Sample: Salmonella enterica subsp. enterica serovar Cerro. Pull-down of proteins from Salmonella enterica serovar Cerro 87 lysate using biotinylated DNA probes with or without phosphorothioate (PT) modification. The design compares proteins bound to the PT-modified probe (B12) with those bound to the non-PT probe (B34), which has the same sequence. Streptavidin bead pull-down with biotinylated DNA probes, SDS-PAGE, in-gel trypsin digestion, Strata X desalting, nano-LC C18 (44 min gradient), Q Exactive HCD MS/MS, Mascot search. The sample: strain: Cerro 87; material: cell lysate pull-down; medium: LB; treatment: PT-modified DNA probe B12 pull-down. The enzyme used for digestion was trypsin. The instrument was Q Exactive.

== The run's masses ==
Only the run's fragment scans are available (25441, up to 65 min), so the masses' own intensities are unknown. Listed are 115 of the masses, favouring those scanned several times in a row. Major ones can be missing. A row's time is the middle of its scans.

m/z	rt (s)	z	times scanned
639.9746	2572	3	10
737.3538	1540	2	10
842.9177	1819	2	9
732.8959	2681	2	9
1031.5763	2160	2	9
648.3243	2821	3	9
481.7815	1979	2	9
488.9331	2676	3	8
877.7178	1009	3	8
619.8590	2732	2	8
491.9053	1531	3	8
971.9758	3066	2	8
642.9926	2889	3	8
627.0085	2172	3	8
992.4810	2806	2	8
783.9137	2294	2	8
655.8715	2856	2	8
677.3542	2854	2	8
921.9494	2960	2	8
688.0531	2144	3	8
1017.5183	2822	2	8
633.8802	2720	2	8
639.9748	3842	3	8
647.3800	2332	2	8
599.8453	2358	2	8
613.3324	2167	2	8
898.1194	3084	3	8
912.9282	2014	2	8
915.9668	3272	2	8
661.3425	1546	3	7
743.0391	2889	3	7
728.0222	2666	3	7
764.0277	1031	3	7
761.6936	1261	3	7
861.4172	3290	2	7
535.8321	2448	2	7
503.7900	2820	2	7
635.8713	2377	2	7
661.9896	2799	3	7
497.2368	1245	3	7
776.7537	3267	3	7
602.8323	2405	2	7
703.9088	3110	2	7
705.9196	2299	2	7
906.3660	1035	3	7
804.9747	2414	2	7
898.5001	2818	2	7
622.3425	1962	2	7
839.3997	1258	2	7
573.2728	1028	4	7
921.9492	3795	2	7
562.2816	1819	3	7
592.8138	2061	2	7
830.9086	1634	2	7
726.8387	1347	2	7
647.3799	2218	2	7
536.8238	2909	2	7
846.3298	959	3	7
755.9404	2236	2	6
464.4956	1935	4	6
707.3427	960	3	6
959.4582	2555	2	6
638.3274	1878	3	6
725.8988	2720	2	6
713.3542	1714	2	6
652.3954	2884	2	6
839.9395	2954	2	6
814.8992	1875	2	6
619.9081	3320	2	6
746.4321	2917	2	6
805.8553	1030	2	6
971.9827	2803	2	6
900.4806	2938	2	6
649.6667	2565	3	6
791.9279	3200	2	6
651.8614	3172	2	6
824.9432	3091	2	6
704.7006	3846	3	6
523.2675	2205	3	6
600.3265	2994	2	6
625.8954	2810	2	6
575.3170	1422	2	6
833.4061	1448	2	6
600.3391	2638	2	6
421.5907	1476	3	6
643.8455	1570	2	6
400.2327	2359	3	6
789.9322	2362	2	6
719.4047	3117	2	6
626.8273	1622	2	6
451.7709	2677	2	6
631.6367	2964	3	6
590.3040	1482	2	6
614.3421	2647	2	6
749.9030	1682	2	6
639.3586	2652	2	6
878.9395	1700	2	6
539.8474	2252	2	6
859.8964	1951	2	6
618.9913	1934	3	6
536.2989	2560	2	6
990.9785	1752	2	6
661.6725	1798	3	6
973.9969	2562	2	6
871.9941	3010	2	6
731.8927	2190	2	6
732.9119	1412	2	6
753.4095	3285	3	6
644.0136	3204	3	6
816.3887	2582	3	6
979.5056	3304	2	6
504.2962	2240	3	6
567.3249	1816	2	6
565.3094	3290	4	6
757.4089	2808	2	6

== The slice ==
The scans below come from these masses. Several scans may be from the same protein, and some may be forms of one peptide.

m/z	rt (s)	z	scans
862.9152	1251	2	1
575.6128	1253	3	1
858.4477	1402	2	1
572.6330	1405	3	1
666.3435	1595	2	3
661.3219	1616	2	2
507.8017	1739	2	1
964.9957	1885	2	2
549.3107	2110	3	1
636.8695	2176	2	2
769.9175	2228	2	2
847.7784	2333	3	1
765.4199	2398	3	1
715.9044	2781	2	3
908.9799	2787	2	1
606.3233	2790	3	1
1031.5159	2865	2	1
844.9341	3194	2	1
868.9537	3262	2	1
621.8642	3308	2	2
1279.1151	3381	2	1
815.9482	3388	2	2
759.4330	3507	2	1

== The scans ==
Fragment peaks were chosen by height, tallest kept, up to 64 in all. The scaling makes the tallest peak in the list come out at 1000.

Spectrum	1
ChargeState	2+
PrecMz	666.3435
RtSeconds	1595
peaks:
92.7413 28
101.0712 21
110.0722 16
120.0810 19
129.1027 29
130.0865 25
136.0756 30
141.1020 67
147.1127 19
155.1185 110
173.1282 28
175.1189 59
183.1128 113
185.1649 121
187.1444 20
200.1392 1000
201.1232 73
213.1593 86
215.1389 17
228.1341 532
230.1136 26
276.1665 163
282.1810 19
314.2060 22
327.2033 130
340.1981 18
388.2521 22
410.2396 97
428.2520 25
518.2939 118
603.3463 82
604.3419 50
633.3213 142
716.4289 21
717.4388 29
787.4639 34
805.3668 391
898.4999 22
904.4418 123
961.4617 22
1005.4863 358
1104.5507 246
Labelled peaks:
- int VT-CO, 173.13
- y1, 175.12
- int VT-H2O, 183.11
- int IV-CO, 185.16
- a2, 200.14
- int VT, 201.12
- int IV, 213.16
- b2, 228.13
- y2, 276.17
- int IVT, 314.21
- b3, 327.20
- b4-H2O, 410.24
- b4, 428.25
- y4, 518.29
- y5, 633.32
- y7, 805.37
- y8, 904.44
- y9, 1005.49
- y10, 1104.55
Ranked matches:
* NIVTVGDDIETR, near certain
Source protein: Metalloprotease PmbA (DK093_03065, A0A5Y2KU38)

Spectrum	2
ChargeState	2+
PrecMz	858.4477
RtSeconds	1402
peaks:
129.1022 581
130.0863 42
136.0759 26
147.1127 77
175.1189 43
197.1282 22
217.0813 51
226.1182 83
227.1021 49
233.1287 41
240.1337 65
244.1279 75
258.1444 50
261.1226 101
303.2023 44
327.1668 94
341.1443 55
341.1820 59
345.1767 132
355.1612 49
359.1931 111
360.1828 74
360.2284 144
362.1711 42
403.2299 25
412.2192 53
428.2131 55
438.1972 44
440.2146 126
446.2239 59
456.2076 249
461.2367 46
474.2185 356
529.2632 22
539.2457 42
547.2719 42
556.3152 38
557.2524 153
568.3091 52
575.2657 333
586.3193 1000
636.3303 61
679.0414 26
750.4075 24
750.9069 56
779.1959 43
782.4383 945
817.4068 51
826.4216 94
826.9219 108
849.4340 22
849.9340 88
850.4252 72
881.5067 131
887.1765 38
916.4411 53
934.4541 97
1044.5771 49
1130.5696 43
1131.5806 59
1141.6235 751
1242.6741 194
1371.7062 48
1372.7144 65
Labelled peaks:
- y1-H2O, 129.10
- y1-NH3, 130.09
- imm Y, 136.08
- y1, 147.11
- int VP, 197.13
- b2, 217.08
- int PE, 227.10
- int PY-CO, 233.13
- int KE-H2O, 240.13
- int DK, 244.13
- int KE, 258.14
- int PY, 261.12
- y3, 303.20
- b3-H2O, 327.17
- int PEGG, 341.14
- int KET-H2O, 341.18
- b3, 345.18
- int KET, 359.19
- int TPY, 362.17
- int PEGGV, 440.21
- a4, 446.22
- b4-H2O, 456.21
- int TPYV, 461.24
- b4, 474.22
- a5, 547.27
- int PYVPV, 556.32
- b5-H2O, 557.25
- y6-H2O, 568.31
- b5, 575.27
- y6, 586.32
- y14++, 750.41
- y8, 782.44
- p-H2O++, 849.43
- p-NH3++, 849.93
- y9, 881.51
- b8-H2O, 916.44
- b8, 934.45
- y10, 1044.58
- b10, 1130.57
- b10 13C, 1131.58
- y11, 1141.62
- y12, 1242.67
- y13, 1371.71
- y13 13C, 1372.71
Ranked matches:
* TDKETPYVPVPEGGVK, near certain
Source protein: Carbon starvation protein A (btsT, A0A2T9QDM6)

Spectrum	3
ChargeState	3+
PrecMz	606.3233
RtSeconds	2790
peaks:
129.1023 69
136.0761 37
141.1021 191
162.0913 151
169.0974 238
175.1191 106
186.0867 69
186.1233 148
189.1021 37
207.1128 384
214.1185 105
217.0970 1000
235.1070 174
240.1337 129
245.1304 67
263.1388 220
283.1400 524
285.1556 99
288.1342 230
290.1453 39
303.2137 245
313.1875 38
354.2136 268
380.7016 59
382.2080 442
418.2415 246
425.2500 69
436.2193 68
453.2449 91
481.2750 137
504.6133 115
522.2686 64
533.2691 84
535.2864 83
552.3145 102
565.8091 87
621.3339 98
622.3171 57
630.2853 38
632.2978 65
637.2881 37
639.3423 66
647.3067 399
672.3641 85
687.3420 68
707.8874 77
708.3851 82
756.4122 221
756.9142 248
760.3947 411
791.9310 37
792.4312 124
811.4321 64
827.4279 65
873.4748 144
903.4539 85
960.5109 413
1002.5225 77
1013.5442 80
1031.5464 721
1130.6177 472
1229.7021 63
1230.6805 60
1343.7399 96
Labelled peaks:
- y1-H2O, 129.10
- int AP-CO, 141.10
- int AP, 169.10
- int AN, 186.09
- int NV-CO, 186.12
- a2, 207.11
- int NV, 214.12
- b2-H2O, 217.10
- b2, 235.11
- int APA, 240.13
- int PAN, 283.14
- int ANV, 285.16
- b3-H2O, 288.13
- y2, 303.21
- int NVV, 313.19
- y6++, 380.70
- int PANV, 382.21
- y3, 418.24
- int PANVV, 481.28
- y14+++, 504.61
- y4, 533.27
- int PANVVA, 552.31
- y10++, 565.81
- y5-NH3, 630.29
- y5, 647.31
- y12++, 672.36
- b7, 687.34
- y13++, 707.89
- y13++ 13C, 708.39
- y14++, 756.41
- y14++ 13C, 756.91
- y6, 760.39
- y15++, 791.93
- y7, 873.47
- y8, 960.51
- y9-H2O, 1013.54
- y9, 1031.55
- y10, 1130.62
- y12, 1343.74
Ranked matches:
* FSAPANVVASILNDDRK, near certain
Source protein: Fatty acid oxidation complex subunit alpha (fadJ, Q8ZNA7)

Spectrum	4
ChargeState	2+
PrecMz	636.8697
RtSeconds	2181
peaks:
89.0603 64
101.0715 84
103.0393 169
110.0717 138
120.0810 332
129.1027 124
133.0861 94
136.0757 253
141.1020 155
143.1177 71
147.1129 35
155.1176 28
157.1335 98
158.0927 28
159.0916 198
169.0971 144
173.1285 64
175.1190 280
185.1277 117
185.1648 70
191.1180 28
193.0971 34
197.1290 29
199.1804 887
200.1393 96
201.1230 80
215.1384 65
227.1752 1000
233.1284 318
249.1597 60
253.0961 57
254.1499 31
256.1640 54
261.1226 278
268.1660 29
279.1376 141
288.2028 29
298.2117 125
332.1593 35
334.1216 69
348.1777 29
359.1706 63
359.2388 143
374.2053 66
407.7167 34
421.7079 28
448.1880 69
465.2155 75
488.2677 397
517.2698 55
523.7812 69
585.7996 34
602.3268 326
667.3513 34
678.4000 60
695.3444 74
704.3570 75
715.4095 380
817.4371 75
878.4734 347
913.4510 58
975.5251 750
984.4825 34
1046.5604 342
Labelled peaks:
- imm Y, 136.08
- int AP-CO, 141.10
- int LA-CO, 157.13
- y1-NH3, 158.09
- int AP, 169.10
- y1, 175.12
- int LA, 185.13
- a2, 199.18
- b2, 227.18
- int PY-CO, 233.13
- int PY, 261.12
- y2, 288.20
- b3, 298.21
- int APY, 332.16
- y3, 359.24
- int PYI, 374.21
- y8++, 488.27
- y9++, 523.78
- y5, 602.33
- y6, 715.41
- y7, 878.47
- y8, 975.53
- y9, 1046.56
Ranked matches:
* ILAPYINEAIR, near certain
Source protein: Fatty acid oxidation complex subunit alpha (fadJ, Q8ZNA7)

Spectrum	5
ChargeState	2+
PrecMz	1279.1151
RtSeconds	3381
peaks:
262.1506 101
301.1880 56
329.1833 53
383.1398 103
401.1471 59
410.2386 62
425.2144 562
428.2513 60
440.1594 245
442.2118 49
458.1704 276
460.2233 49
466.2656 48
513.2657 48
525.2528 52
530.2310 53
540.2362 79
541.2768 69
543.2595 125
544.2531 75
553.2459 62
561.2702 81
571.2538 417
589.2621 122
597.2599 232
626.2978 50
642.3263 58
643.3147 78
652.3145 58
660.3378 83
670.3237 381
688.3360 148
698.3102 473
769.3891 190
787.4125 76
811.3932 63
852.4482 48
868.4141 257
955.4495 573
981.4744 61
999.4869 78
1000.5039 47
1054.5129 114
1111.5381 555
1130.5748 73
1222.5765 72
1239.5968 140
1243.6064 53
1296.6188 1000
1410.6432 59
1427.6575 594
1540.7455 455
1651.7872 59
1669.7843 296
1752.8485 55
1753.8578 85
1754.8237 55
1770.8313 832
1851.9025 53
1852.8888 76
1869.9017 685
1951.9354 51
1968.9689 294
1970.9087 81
Labelled peaks:
- y2, 262.15
- int GTGL, 329.18
- b4-H2O, 401.15
- y3, 425.21
- b5-H2O, 458.17
- y4, 540.24
- a6, 561.27
- b6-H2O, 571.25
- b6, 589.26
- y5, 597.26
- a7, 660.34
- b7-H2O, 670.32
- b7, 688.34
- y6, 698.31
- b8-H2O, 769.39
- y7, 811.39
- y8, 868.41
- y9, 955.45
- b10-H2O, 999.49
- y10, 1054.51
- y11, 1111.54
- b11, 1130.57
- y12-NH3, 1222.58
- y12, 1239.60
- b12-H2O, 1243.61
- y13, 1296.62
- y14-NH3, 1410.64
- y14, 1427.66
- y15, 1540.75
- y16-H2O, 1651.79
- y16, 1669.78
- y17, 1770.83
- y18-H2O, 1851.90
- y18-NH3, 1852.89
- y18, 1869.90
- y19-NH3, 1951.94
- y19, 1968.97
Ranked matches:
* EMGTGLVVTELMGQGVSGITGDYSR, near certain
Source protein: Metalloprotease PmbA (DK093_03065, A0A5Y2KU38)

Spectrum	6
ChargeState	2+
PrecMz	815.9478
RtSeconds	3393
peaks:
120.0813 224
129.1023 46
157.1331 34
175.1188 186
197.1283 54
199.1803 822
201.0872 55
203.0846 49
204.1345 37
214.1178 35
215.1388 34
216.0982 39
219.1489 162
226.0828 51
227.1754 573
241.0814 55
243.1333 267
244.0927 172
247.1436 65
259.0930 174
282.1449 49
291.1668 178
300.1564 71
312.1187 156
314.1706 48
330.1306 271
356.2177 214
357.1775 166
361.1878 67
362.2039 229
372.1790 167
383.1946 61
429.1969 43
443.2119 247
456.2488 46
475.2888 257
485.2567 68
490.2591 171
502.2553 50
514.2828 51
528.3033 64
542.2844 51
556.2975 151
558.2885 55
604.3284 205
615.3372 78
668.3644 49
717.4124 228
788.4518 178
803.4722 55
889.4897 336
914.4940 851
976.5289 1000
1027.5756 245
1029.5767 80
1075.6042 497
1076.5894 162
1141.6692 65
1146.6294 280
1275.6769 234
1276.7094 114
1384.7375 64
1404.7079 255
Labelled peaks:
- y1-H2O, 129.10
- a2, 199.18
- int EA, 201.09
- y2, 204.13
- int LE-CO, 215.14
- int ASG, 216.10
- b2, 227.18
- int EE-H2O, 241.08
- int LE, 243.13
- int EE, 259.09
- int EAV-H2O, 282.14
- y3, 291.17
- int EAV, 300.16
- int EEA-H2O, 312.12
- int ALE, 314.17
- int EEA, 330.13
- b3, 356.22
- y4, 362.20
- int LEE, 372.18
- int EEAV, 429.20
- int LEEA, 443.21
- y5, 475.29
- b4, 485.26
- a5, 528.30
- b5, 556.30
- y6, 604.33
- y7, 717.41
- y8, 788.45
- y9, 889.49
- b9, 914.49
- y10, 976.53
- b10, 1027.58
- y11, 1075.60
- y12, 1146.63
- y13, 1275.68
- y14, 1404.71
Ranked matches:
* ILEEAVSTALELASGK, near certain
Source protein: Metalloprotease PmbA (DK093_03065, A0A5Y2KU38)

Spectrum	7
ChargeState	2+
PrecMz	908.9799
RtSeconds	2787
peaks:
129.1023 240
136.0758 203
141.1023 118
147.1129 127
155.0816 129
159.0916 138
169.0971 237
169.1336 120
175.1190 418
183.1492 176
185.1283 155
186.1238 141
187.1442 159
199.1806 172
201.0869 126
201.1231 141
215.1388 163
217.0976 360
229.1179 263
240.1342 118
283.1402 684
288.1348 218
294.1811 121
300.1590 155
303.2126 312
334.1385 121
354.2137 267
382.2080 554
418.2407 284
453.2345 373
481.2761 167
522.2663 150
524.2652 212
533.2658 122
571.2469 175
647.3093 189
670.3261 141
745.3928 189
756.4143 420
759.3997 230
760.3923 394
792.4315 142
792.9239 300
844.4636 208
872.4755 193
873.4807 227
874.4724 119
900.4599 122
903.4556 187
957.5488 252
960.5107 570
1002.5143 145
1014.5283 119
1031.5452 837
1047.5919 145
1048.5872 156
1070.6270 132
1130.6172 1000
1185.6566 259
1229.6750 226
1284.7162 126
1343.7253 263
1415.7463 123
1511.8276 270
Same neutral mass as scan 3, at another charge and at about the same time. The peaks in common include scan 3's y5, y6, y7, y8, y9, y10, y12 and y14++.
Labelled peaks:
- y1-H2O, 129.10
- int AP-CO, 141.10
- y1, 147.11
- int AP, 169.10
- int SI, 201.12
- b2-H2O, 217.10
- int APA, 240.13
- int PAN, 283.14
- b3-H2O, 288.13
- y2, 303.21
- int PANV, 382.21
- y3, 418.24
- int PANVV, 481.28
- y4, 533.27
- b6-NH3, 571.25
- y5, 647.31
- b7-NH3, 670.33
- y14++, 756.41
- y6, 760.39
- y7, 873.48
- p-NH3++, 900.46
- y8, 960.51
- y9-NH3, 1014.53
- y9, 1031.55
- y10, 1130.62
- y11, 1229.68
- y12, 1343.73
- y14, 1511.83
Ranked matches:
* FSAPANVVASILNDDRK, near certain
Source protein: Fatty acid oxidation complex subunit alpha (fadJ, Q8ZNA7)
Another precursor seems to contribute: AEFGEVDILVNNAGITR, charge 2, m/z 909.47; its peaks: y1 175.12, b2 201.09, y7 745.39, y8 844.46, y9 957.55, y10 1070.63, y11 1185.66

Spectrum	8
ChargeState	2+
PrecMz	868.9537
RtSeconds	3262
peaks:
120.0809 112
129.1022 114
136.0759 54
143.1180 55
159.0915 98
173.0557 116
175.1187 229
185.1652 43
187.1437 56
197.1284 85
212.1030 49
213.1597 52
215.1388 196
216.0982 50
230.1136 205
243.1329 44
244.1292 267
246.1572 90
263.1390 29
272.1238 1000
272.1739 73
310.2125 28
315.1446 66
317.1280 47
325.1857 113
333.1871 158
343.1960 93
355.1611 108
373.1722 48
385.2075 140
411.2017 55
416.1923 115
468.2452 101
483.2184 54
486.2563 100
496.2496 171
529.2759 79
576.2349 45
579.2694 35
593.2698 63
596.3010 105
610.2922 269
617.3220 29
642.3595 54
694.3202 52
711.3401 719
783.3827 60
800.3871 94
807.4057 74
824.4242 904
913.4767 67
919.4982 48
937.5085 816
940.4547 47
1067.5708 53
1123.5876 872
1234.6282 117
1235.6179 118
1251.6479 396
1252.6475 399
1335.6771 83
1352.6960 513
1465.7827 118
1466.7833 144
Labelled peaks:
- imm Y, 136.08
- imm W, 159.09
- b2, 173.06
- y1, 175.12
- int VL-CO, 185.17
- int LT-CO, 187.14
- int LT-H2O, 197.13
- int TQ-H2O, 212.10
- int VL, 213.16
- int LT, 215.14
- int TN, 216.10
- int TQ, 230.11
- a3, 244.13
- y2, 246.16
- b3, 272.12
- int QW, 315.14
- int LTQ-H2O, 325.19
- y3, 333.19
- int LTQ, 343.20
- b4, 385.21
- int TQW, 416.19
- b5-H2O, 468.25
- b5, 486.26
- y4, 496.25
- int LTQW, 529.28
- y5-NH3, 593.27
- b6-H2O, 596.30
- y5, 610.29
- y10-H2O++, 617.32
- y6-NH3, 694.32
- y6, 711.34
- b7, 800.39
- y7-NH3, 807.41
- y7, 824.42
- b8, 913.48
- y8-H2O, 919.50
- y8, 937.51
- y9, 1123.59
- y10-NH3, 1234.63
- y10, 1251.65
- y10 13C, 1252.65
- y11-NH3, 1335.68
- y11, 1352.70
- y12, 1465.78
- y12 13C, 1466.78
Ranked matches:
* DGVLTQWLLTNYSAR, near certain
Source protein: Metalloprotease PmbA (DK093_03065, A0A5Y2KU38)

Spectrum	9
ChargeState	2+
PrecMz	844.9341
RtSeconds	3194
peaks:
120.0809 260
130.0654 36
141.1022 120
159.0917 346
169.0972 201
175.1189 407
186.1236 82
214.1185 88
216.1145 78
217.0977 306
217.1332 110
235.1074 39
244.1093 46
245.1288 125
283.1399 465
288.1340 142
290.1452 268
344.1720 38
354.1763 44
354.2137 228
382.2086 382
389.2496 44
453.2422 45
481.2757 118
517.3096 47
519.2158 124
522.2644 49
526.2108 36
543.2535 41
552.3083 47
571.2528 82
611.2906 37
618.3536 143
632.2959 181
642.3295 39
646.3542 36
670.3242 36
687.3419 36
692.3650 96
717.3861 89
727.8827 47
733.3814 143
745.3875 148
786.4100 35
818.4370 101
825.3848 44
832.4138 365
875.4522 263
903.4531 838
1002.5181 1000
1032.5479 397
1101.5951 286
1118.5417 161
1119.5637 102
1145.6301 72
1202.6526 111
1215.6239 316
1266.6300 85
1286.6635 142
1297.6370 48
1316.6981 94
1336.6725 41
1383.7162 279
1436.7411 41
Against scan 7, the neutral mass is about 128.09 Da lighter. Moved by the same mass: that scan's y2 to 175.12 (y1 here), y3 to 290.15 (y2 here), y5 to 519.22 (y4 here), y6 to 632.30 (y5 here), y7 to 745.39 (y6 here).
Labelled peaks:
- imm F, 120.08
- int AP-CO, 141.10
- int AP, 169.10
- y1, 175.12
- int NV-CO, 186.12
- int NV, 214.12
- b2-H2O, 217.10
- b2, 235.11
- int PAN, 283.14
- b3-H2O, 288.13
- y2, 290.15
- int APAN, 354.18
- int PANV, 382.21
- int PANVV, 481.28
- y4, 519.22
- b6-NH3, 571.25
- y5, 632.30
- b7-NH3, 670.32
- b7, 687.34
- y13++, 692.37
- y14++, 727.88
- y6, 745.39
- b8, 786.41
- y7, 832.41
- y8, 903.45
- y9, 1002.52
- y10, 1101.60
- y11, 1215.62
- y12, 1286.66
- y13, 1383.72
- y14-H2O, 1436.74
Ranked matches:
* FSAPANVVASILNDDR, near certain
Source protein: Fatty acid oxidation complex subunit alpha (fadJ, Q8ZNA7)

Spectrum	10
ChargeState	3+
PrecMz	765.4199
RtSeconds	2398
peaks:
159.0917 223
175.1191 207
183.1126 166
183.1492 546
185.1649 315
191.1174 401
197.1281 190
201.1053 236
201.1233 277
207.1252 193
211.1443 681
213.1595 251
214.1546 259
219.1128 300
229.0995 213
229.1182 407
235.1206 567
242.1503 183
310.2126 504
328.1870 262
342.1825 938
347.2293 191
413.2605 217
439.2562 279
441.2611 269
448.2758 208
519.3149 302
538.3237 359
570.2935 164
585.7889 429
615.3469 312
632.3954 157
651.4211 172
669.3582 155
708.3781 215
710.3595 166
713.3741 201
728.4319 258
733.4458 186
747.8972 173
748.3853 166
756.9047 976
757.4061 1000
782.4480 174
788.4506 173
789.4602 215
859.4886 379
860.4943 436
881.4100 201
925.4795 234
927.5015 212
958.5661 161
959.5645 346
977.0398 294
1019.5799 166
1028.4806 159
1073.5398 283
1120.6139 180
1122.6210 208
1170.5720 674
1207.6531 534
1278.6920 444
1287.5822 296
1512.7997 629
Labelled peaks:
- a2, 201.11
- b2, 229.10
- int PLV, 310.21
- int VEV, 328.19
- b3, 342.18
- y3, 347.23
- int PLVE, 439.26
- y4, 448.28
- y5, 519.31
- int PLVEV, 538.32
- b5, 570.29
- y6, 632.40
- b6, 669.36
- y14++, 708.38
- y7, 733.45
- y15-H2O++, 747.90
- y15-NH3++, 748.39
- y15++, 756.90
- y15++ 13C, 757.41
- b7, 782.45
- y18++, 927.50
- y19++, 977.04
- y10, 1019.58
- y11, 1120.61
- y12, 1207.65
- y13, 1278.69
- y15, 1512.80
Ranked matches:
* MPLVEVIPHASTSAQTIATTVK, near certain
Source protein: Fatty acid oxidation complex subunit alpha (fadJ, Q8ZNA7)

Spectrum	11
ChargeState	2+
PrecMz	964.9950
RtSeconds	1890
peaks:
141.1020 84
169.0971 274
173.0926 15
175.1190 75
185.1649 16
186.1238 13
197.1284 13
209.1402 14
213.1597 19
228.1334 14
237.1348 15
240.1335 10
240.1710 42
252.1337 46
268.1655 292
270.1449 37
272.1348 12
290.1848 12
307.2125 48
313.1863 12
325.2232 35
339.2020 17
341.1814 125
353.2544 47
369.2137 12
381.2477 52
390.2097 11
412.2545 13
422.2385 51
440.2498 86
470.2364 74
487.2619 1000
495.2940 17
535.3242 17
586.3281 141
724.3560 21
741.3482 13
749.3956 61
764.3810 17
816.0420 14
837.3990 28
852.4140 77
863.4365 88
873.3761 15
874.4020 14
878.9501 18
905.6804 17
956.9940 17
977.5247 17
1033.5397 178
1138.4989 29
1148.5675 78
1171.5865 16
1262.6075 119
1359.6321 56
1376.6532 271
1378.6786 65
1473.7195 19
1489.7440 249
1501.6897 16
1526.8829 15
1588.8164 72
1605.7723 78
Labelled peaks:
- int PA-CO, 141.10
- int PA, 169.10
- b2, 173.09
- y1, 175.12
- int VI-CO, 185.16
- int VP, 197.13
- int VI, 213.16
- int IN, 228.13
- b3-H2O, 252.13
- int PAV, 268.17
- b3, 270.14
- y2-NH3, 272.13
- a4, 313.19
- b4, 341.18
- int TPAV, 369.21
- int PAVI, 381.25
- y3, 390.21
- a5, 412.25
- b5-H2O, 422.24
- b5, 440.25
- y4-NH3, 470.24
- y4, 487.26
- int PAVIN, 495.29
- b6-H2O, 535.32
- y5, 586.33
- y6, 749.40
- y7, 863.44
- y16++, 878.95
- y9, 1033.54
- y10, 1148.57
- y11, 1262.61
- y12-NH3, 1359.63
- y12, 1376.65
- y13, 1489.74
- y14, 1588.82
Ranked matches:
* ATPAVINNDGLNYVPTNR, near certain
Source protein: Carbon starvation protein A (btsT, A0A2T9QDM6)

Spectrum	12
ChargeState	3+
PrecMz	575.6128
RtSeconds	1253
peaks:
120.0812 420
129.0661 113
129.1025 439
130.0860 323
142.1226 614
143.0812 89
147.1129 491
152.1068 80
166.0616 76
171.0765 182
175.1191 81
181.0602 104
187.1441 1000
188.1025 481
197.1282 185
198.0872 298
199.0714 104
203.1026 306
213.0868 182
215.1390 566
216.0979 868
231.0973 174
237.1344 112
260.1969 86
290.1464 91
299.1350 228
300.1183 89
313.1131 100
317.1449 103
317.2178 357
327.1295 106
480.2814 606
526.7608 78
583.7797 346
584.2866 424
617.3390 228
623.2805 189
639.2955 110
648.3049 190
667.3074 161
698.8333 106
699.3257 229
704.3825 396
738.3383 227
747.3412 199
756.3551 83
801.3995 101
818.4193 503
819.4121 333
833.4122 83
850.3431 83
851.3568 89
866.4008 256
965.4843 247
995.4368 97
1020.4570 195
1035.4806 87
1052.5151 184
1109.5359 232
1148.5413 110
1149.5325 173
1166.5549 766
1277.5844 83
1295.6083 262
Labelled peaks:
- imm F, 120.08
- y1-H2O, 129.10
- y1-NH3, 130.09
- y1, 147.11
- a2, 187.14
- int TN-CO, 188.10
- b2-H2O, 197.13
- int TN-H2O, 198.09
- int TE-CO, 203.10
- int TE-H2O, 213.09
- b2, 215.14
- int TN, 216.10
- int TE, 231.10
- y2, 260.20
- int TNT-H2O, 299.14
- int TNT, 317.14
- y3, 317.22
- y4, 480.28
- y9++, 526.76
- y11++, 583.78
- y11++ 13C, 584.29
- y5, 617.34
- b12++, 623.28
- y12-H2O++, 639.30
- y12++, 648.30
- y13++, 698.83
- y14-NH3++, 747.34
- y7, 818.42
- y8, 965.48
- y9-NH3, 1035.48
- y9, 1052.52
- y10, 1109.54
- y11-H2O, 1148.54
- y11-NH3, 1149.53
- y11, 1166.55
- y12-H2O, 1277.58
- y12, 1295.61
Ranked matches:
* ITNTEGGSFNSHYGIK, near certain
Source protein: Metalloprotease PmbA (DK093_03065, A0A5Y2KU38)

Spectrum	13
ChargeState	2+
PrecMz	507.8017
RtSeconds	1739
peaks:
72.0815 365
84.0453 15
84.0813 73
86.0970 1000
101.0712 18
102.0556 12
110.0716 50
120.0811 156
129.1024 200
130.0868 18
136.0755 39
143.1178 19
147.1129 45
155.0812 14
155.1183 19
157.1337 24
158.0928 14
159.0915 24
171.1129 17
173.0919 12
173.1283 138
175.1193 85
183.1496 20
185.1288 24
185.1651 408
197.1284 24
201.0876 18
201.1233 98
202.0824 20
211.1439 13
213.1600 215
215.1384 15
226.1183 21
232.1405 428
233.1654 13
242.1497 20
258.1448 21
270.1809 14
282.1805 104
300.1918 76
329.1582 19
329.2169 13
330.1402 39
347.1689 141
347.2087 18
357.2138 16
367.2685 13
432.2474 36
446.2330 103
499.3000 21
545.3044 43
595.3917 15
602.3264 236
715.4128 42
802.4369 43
Labelled peaks:
- imm V, 72.08
- imm E-H2O, 84.05
- imm L/I, 86.10
- imm Q, 101.07
- imm E, 102.06
- y1-NH3, 158.09
- int EA-CO, 173.09
- int IS-CO, 173.13
- y1, 175.12
- a2, 185.17
- int EA, 201.09
- int IS, 201.12
- b2, 213.16
- b3-H2O, 282.18
- b3, 300.19
- y5, 602.33
- y6, 715.41
- y7, 802.44
Ranked matches:
* VISLVEAQR, long shot
Source protein: Metalloprotease PmbA (DK093_03065, A0A5Y2KU38), if the peptide is right

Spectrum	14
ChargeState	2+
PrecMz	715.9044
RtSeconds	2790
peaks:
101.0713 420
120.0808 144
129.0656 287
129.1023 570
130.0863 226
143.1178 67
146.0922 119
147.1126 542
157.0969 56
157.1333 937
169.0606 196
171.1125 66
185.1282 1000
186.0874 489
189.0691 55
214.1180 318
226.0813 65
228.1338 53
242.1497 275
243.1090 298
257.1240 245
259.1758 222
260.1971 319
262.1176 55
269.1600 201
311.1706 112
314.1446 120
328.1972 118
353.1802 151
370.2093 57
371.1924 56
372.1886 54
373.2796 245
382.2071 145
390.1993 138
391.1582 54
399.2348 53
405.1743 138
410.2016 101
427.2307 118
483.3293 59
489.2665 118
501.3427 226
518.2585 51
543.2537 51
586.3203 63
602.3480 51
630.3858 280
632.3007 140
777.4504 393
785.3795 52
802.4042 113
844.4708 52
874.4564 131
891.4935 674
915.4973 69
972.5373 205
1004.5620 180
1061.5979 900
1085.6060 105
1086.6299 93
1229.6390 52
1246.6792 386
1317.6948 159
Labelled peaks:
- imm Q, 101.07
- imm F, 120.08
- int AG, 129.07
- y1-H2O, 129.10
- y1-NH3, 130.09
- int GL-CO, 143.12
- y1, 147.11
- a2, 157.13
- int GL, 171.11
- b2, 185.13
- int GQ, 186.09
- int LN, 228.13
- b3, 242.15
- int GQG, 243.11
- int AGQ, 257.12
- y2, 260.20
- int NF, 262.12
- int AGQG, 314.14
- b4-NH3, 353.18
- b4, 370.21
- int EQL, 371.19
- y3, 373.28
- int NFE, 391.16
- a5, 399.23
- int FEQ, 405.17
- b5-NH3, 410.20
- b5, 427.23
- y4-H2O, 483.33
- y4, 501.34
- int FEQL, 518.26
- y5, 630.39
- y6, 777.45
- y7, 891.49
- y9, 1061.60
- y11, 1246.68
Ranked matches:
* IAGQGLNFEQLLK, near certain
Source protein: Metalloprotease PmbA (DK093_03065, A0A5Y2KU38)

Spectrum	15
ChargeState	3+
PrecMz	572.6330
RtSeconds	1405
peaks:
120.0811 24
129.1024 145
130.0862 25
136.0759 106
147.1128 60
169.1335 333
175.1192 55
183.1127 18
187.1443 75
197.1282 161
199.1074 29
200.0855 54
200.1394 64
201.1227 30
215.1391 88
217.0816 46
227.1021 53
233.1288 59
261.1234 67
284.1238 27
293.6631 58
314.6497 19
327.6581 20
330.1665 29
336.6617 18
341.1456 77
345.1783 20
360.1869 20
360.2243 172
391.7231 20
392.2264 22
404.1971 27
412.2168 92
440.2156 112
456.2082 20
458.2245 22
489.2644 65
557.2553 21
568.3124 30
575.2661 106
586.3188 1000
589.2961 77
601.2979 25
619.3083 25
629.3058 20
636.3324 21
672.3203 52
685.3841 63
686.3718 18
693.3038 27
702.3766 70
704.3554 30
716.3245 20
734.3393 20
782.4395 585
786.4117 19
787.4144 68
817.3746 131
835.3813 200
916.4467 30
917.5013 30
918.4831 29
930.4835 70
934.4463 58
The same neutral mass as scan 2, in a different charge state and at about the same time. Recurring here: scan 2's b2, b3, b5, b8, y1, y6 and y8.
Labelled peaks:
- y1-H2O, 129.10
- y1-NH3, 130.09
- imm Y, 136.08
- y1, 147.11
- int VP-CO, 169.13
- int VP, 197.13
- int TP, 199.11
- b2, 217.08
- int PE, 227.10
- int PY-CO, 233.13
- int PY, 261.12
- int PEG, 284.12
- y6++, 293.66
- b6-H2O++, 327.66
- b6++, 336.66
- int PEGG, 341.15
- b3, 345.18
- y4, 360.22
- y8++, 391.72
- int PEGGV, 440.22
- b4-H2O, 456.21
- y5, 489.26
- b5-H2O, 557.26
- y6-H2O, 568.31
- b5, 575.27
- y6, 586.32
- b6, 672.32
- y7, 685.38
- y8, 782.44
- b7-H2O, 817.37
- b7, 835.38
- b8-H2O, 916.45
- b8, 934.45
Ranked matches:
* TDKETPYVPVPEGGVK, near certain
Source protein: Carbon starvation protein A (btsT, A0A2T9QDM6)

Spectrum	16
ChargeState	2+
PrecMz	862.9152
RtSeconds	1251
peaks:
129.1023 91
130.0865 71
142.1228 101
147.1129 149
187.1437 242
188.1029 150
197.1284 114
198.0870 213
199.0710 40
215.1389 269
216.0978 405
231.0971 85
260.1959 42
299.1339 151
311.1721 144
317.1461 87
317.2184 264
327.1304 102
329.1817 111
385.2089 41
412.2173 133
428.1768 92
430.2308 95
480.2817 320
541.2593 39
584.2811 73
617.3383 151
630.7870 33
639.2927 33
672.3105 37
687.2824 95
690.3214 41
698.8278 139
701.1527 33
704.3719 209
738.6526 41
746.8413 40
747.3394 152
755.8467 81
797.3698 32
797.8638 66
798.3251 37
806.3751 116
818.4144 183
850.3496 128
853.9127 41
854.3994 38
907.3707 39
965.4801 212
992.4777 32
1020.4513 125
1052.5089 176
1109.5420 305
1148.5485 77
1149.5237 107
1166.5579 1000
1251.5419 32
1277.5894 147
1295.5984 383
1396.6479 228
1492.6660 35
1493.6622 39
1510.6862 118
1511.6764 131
Same neutral mass as scan 12, in a different charge state and at about the same time. The peaks in common include that scan's y5, y7, y8, y9, y10, y11, y12 and y13++.
Labelled peaks:
- y1-H2O, 129.10
- y1-NH3, 130.09
- y1, 147.11
- a2, 187.14
- int TN-CO, 188.10
- b2-H2O, 197.13
- int TN-H2O, 198.09
- b2, 215.14
- int TN, 216.10
- int TE, 231.10
- y2, 260.20
- int TNT-H2O, 299.13
- b3-H2O, 311.17
- int TNT, 317.15
- y3, 317.22
- b3, 329.18
- b4-H2O, 412.22
- b4, 430.23
- y4, 480.28
- b5-H2O, 541.26
- y5, 617.34
- y12-H2O++, 639.29
- y13-NH3++, 690.32
- y13++, 698.83
- y6, 704.37
- y14-H2O++, 746.84
- y14-NH3++, 747.34
- y14++, 755.85
- y15-H2O++, 797.37
- y15-NH3++, 797.86
- y15++, 806.38
- y7, 818.41
- p-H2O++, 853.91
- p-NH3++, 854.40
- y8, 965.48
- y9, 1052.51
- y10, 1109.54
- y11-H2O, 1148.55
- y11-NH3, 1149.52
- y11, 1166.56
- y12-H2O, 1277.59
- y12, 1295.60
- y13, 1396.65
- y14-H2O, 1492.67
- y14-NH3, 1493.66
- y14, 1510.69
Ranked matches:
* ITNTEGGSFNSHYGIK, near certain
Source protein: Metalloprotease PmbA (DK093_03065, A0A5Y2KU38)

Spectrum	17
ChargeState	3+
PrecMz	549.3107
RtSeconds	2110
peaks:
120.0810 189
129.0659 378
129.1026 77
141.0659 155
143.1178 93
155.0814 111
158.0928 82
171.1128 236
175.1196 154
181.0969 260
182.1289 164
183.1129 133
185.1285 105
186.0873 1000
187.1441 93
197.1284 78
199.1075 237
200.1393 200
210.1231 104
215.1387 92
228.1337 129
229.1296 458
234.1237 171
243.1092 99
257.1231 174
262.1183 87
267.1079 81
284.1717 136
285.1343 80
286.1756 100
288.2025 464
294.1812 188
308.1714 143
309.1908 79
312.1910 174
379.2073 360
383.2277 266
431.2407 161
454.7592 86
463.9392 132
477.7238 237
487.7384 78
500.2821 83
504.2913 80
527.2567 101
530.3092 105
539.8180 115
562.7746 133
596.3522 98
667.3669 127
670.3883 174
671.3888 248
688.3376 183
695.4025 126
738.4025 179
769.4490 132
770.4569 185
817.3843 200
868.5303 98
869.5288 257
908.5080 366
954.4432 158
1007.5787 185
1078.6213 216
Labelled peaks:
- imm F, 120.08
- b2, 129.07
- y1-H2O, 129.10
- a3, 158.09
- b3, 186.09
- int AVG, 228.13
- a4, 229.13
- b4, 257.12
- y2, 284.17
- int TLA, 286.18
- int PTL-H2O, 294.18
- int AHV, 308.17
- int PTL, 312.19
- int GIAH, 379.21
- int APTL, 383.23
- y3, 431.24
- y8++, 454.76
- y9++, 504.29
- y4, 530.31
- y11++, 596.35
- y5, 667.37
- y13++, 695.40
- y9, 1007.58
- y10, 1078.62
Ranked matches:
* AGGAPTLAVGIAHVFHK, near certain
Source protein: Carbon starvation protein A (btsT, A0A2T9QDM6)

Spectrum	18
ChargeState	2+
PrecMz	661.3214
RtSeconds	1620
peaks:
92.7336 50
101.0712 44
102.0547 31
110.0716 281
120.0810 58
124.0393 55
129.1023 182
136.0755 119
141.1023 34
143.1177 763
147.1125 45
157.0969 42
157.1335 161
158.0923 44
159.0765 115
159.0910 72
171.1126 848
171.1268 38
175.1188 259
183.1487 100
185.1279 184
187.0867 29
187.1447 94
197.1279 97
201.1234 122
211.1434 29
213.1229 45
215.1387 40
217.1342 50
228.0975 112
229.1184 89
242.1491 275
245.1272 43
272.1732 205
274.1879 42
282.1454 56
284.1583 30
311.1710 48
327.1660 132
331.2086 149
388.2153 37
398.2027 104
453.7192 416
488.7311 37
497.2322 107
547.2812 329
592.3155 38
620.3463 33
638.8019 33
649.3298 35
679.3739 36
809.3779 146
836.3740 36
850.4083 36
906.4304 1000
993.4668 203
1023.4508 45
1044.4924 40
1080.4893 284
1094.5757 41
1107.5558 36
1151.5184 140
Labelled peaks:
- imm E, 102.05
- imm F, 120.08
- int GV-CO, 129.10
- a2, 143.12
- int GV, 157.10
- int LA-CO, 157.13
- y1-NH3, 158.09
- int AS, 159.08
- b2, 171.11
- y1, 175.12
- int LA, 185.13
- int PF-CO, 217.13
- b3, 242.15
- int PF, 245.13
- y2, 274.19
- b4-H2O, 311.17
- y3, 331.21
- b5-H2O, 398.20
- y8++, 453.72
- y9++, 497.23
- y5, 547.28
- y7, 809.38
- y8, 906.43
- y9, 993.47
- y10, 1080.49
- y11, 1151.52
Ranked matches:
* GLASSPFDSEGVR, near certain
Source protein: Metalloprotease PmbA (DK093_03065, A0A5Y2KU38)

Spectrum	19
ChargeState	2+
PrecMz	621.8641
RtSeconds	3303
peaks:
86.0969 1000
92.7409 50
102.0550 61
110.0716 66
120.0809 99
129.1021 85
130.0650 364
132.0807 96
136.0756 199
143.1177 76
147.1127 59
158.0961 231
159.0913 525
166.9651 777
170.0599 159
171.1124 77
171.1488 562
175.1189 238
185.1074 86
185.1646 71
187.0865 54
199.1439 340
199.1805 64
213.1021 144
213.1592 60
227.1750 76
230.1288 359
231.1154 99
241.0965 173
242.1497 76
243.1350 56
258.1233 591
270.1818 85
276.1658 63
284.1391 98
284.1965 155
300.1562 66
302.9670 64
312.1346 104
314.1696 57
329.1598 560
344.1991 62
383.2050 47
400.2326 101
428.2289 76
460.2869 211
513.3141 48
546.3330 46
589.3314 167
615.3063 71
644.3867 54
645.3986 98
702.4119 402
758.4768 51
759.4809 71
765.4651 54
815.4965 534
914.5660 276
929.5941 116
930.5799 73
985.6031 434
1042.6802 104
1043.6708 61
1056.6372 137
Labelled peaks:
- imm L/I, 86.10
- imm E, 102.06
- int AV-CO, 143.12
- imm W, 159.09
- int AV, 171.11
- y1, 175.12
- int VI-CO, 185.16
- int IL-CO, 199.18
- int VI, 213.16
- int IL, 227.18
- a2, 230.13
- int AAV, 242.15
- int LE, 243.14
- b2, 258.12
- y2, 276.17
- int AVI, 284.20
- int LEA, 314.17
- b3, 329.16
- a4, 400.23
- b4, 428.23
- y4, 460.29
- y5, 589.33
- y6, 702.41
- y7, 815.50
- y8, 914.57
- y9, 985.60
- y10, 1056.64
Ranked matches:
* WAAVILEALTR, near certain
Source protein: 2-succinyl-5-enolpyruvyl-6-hydroxy-3-cyclohexene-1-carboxylate synthase (menD, Q8ZNE8)

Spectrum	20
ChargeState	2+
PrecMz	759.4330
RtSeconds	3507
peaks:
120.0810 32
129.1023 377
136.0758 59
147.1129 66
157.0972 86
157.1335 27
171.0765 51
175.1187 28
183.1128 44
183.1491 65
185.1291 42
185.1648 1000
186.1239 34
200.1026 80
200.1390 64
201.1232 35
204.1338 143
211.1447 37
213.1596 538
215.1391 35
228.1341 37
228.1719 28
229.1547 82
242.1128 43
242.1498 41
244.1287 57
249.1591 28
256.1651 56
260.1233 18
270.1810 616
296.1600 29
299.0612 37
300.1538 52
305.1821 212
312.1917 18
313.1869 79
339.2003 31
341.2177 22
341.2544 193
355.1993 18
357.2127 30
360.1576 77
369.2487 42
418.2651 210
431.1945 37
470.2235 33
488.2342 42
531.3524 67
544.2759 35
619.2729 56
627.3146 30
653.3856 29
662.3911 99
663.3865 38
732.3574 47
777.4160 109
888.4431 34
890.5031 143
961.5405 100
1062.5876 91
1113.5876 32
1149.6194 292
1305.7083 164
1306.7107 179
Labelled peaks:
- y1-H2O, 129.10
- y1, 147.11
- int VG, 157.10
- int AL-CO, 157.13
- int AL, 185.13
- a2, 185.16
- y2-H2O, 186.12
- y2, 204.13
- b2, 213.16
- int LT, 215.14
- int STA-H2O, 242.11
- int GVS, 244.13
- int VGV, 256.17
- int STA, 260.12
- b3, 270.18
- int ALD, 300.15
- y3, 305.18
- a4, 341.25
- int LDM, 360.16
- b4, 369.25
- y4, 418.27
- int ALDM, 431.19
- y5, 531.35
- y6, 662.39
- y7, 777.42
- y8, 890.50
- y9, 961.54
- y10, 1062.59
- y11, 1149.62
- y13, 1305.71
- y13 13C, 1306.71
Ranked matches:
* LVGVSTALDMILTGK, near certain
Source protein: Fatty acid oxidation complex subunit alpha (fadJ, Q8ZNA7)

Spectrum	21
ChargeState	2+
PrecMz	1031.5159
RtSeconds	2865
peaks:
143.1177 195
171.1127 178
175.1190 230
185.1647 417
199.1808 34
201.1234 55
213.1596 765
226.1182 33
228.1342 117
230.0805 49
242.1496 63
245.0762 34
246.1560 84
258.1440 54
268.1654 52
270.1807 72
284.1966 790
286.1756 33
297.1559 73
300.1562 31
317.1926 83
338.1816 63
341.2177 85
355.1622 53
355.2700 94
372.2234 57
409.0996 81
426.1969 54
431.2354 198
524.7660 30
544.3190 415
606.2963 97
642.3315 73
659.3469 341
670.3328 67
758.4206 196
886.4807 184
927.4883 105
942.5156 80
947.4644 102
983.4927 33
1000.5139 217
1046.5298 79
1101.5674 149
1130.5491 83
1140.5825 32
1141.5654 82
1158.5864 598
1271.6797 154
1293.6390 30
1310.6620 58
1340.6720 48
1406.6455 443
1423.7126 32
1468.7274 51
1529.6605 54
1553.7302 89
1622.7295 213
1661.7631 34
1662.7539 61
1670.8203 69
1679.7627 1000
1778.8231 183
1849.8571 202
Labelled peaks: nothing assigned
Ranked matches: none found

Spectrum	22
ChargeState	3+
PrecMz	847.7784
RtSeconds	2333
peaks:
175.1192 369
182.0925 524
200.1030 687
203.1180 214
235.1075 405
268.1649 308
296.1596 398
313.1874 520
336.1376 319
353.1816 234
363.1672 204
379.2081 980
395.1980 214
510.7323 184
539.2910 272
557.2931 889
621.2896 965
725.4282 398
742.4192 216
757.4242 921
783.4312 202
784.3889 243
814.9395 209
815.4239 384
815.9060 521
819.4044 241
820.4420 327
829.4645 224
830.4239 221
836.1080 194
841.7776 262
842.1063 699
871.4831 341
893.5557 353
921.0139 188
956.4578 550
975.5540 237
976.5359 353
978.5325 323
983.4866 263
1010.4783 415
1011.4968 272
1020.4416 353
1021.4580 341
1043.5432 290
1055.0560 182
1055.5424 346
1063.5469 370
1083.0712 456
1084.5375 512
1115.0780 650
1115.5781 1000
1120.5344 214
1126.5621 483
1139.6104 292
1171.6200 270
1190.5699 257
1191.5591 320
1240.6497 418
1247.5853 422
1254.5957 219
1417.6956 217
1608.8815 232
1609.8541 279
Labelled peaks: nothing assigned
Ranked matches: none found

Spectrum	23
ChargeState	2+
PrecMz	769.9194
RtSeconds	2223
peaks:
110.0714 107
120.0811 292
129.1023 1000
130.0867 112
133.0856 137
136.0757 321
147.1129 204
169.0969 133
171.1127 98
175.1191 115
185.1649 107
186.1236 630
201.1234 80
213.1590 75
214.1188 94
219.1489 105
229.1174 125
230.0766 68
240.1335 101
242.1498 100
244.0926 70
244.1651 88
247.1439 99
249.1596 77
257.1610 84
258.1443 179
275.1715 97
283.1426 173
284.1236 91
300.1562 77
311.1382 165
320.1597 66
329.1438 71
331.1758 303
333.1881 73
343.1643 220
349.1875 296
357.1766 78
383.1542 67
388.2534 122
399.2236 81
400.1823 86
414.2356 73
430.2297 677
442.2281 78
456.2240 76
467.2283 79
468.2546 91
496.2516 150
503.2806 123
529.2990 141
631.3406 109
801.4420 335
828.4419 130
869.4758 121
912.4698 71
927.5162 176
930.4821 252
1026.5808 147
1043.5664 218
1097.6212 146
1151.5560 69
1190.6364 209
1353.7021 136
Labelled peaks:
- y1-H2O, 129.10
- y1-NH3, 130.09
- y1, 147.11
- a2, 201.12
- b2, 229.12
- y2-H2O, 258.14
- int PGE, 284.12
- int AID, 300.16
- int DNV, 329.14
- b3, 343.16
- int VAID, 399.22
- int DNVA, 400.18
- a4, 414.24
- y4, 430.23
- b4, 442.23
- y5, 529.30
- y8, 828.44
- y9, 927.52
- y10, 1026.58
- y11, 1097.62
Ranked matches:
* LDNVAVVAIDVPGEK, very likely
Source protein: Fatty acid oxidation complex subunit alpha (fadJ, Q8ZNA7)

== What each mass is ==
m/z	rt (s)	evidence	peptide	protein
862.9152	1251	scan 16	ITNTEGGSFNSHYGIK	Metalloprotease PmbA (A0A5Y2KU38)
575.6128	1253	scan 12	ITNTEGGSFNSHYGIK	Metalloprotease PmbA (A0A5Y2KU38)
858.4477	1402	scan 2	TDKETPYVPVPEGGVK	btsT
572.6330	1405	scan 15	TDKETPYVPVPEGGVK	btsT
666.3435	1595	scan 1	NIVTVGDDIETR	Metalloprotease PmbA (A0A5Y2KU38)
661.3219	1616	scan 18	GLASSPFDSEGVR	Metalloprotease PmbA (A0A5Y2KU38)
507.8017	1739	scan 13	VISLVEAQR (only a guess)	Metalloprotease PmbA (A0A5Y2KU38), if the peptide is right
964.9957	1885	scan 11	ATPAVINNDGLNYVPTNR	btsT
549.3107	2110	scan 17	AGGAPTLAVGIAHVFHK	btsT
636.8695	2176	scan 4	ILAPYINEAIR	fadJ
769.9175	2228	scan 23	LDNVAVVAIDVPGEK	fadJ
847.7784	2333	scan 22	unlabelled	-
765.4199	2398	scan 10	MPLVEVIPHASTSAQTIATTVK	fadJ
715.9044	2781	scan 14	IAGQGLNFEQLLK	Metalloprotease PmbA (A0A5Y2KU38)
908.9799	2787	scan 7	FSAPANVVASILNDDRK	fadJ
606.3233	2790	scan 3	FSAPANVVASILNDDRK	fadJ
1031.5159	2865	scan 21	unlabelled	-
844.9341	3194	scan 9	FSAPANVVASILNDDR	fadJ
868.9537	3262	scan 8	DGVLTQWLLTNYSAR	Metalloprotease PmbA (A0A5Y2KU38)
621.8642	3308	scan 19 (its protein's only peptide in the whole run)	WAAVILEALTR	menD (rests on one peptide)
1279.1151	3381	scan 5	EMGTGLVVTELMGQGVSGITGDYSR	Metalloprotease PmbA (A0A5Y2KU38)
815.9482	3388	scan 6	ILEEAVSTALELASGK	Metalloprotease PmbA (A0A5Y2KU38)
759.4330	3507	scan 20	LVGVSTALDMILTGK	fadJ

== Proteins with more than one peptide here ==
- Scans 1, 5, 6, 8, 12, 14, 16 and 18: 7 peptides of Metalloprotease PmbA (DK093_03065, A0A5Y2KU38). These scans cover residues 17-32, 155-170, 300-312, 321-335, 353-390 and 421-432 of its 450 residues. Scan 13 may belong here too.
- Scans 2, 11, 15 and 17: 3 peptides of Carbon starvation protein A (btsT, A0A2T9QDM6). These scans cover residues 70-87, 463-479 and 696-711 of its 716 residues.
- Scans 3, 4, 7, 9, 10, 20 and 23: 6 peptides of Fatty acid oxidation complex subunit alpha (fadJ, Q8ZNA7). These scans cover residues 13-27, 158-172, 454-475, 498-508 and 559-575 of its 715 residues.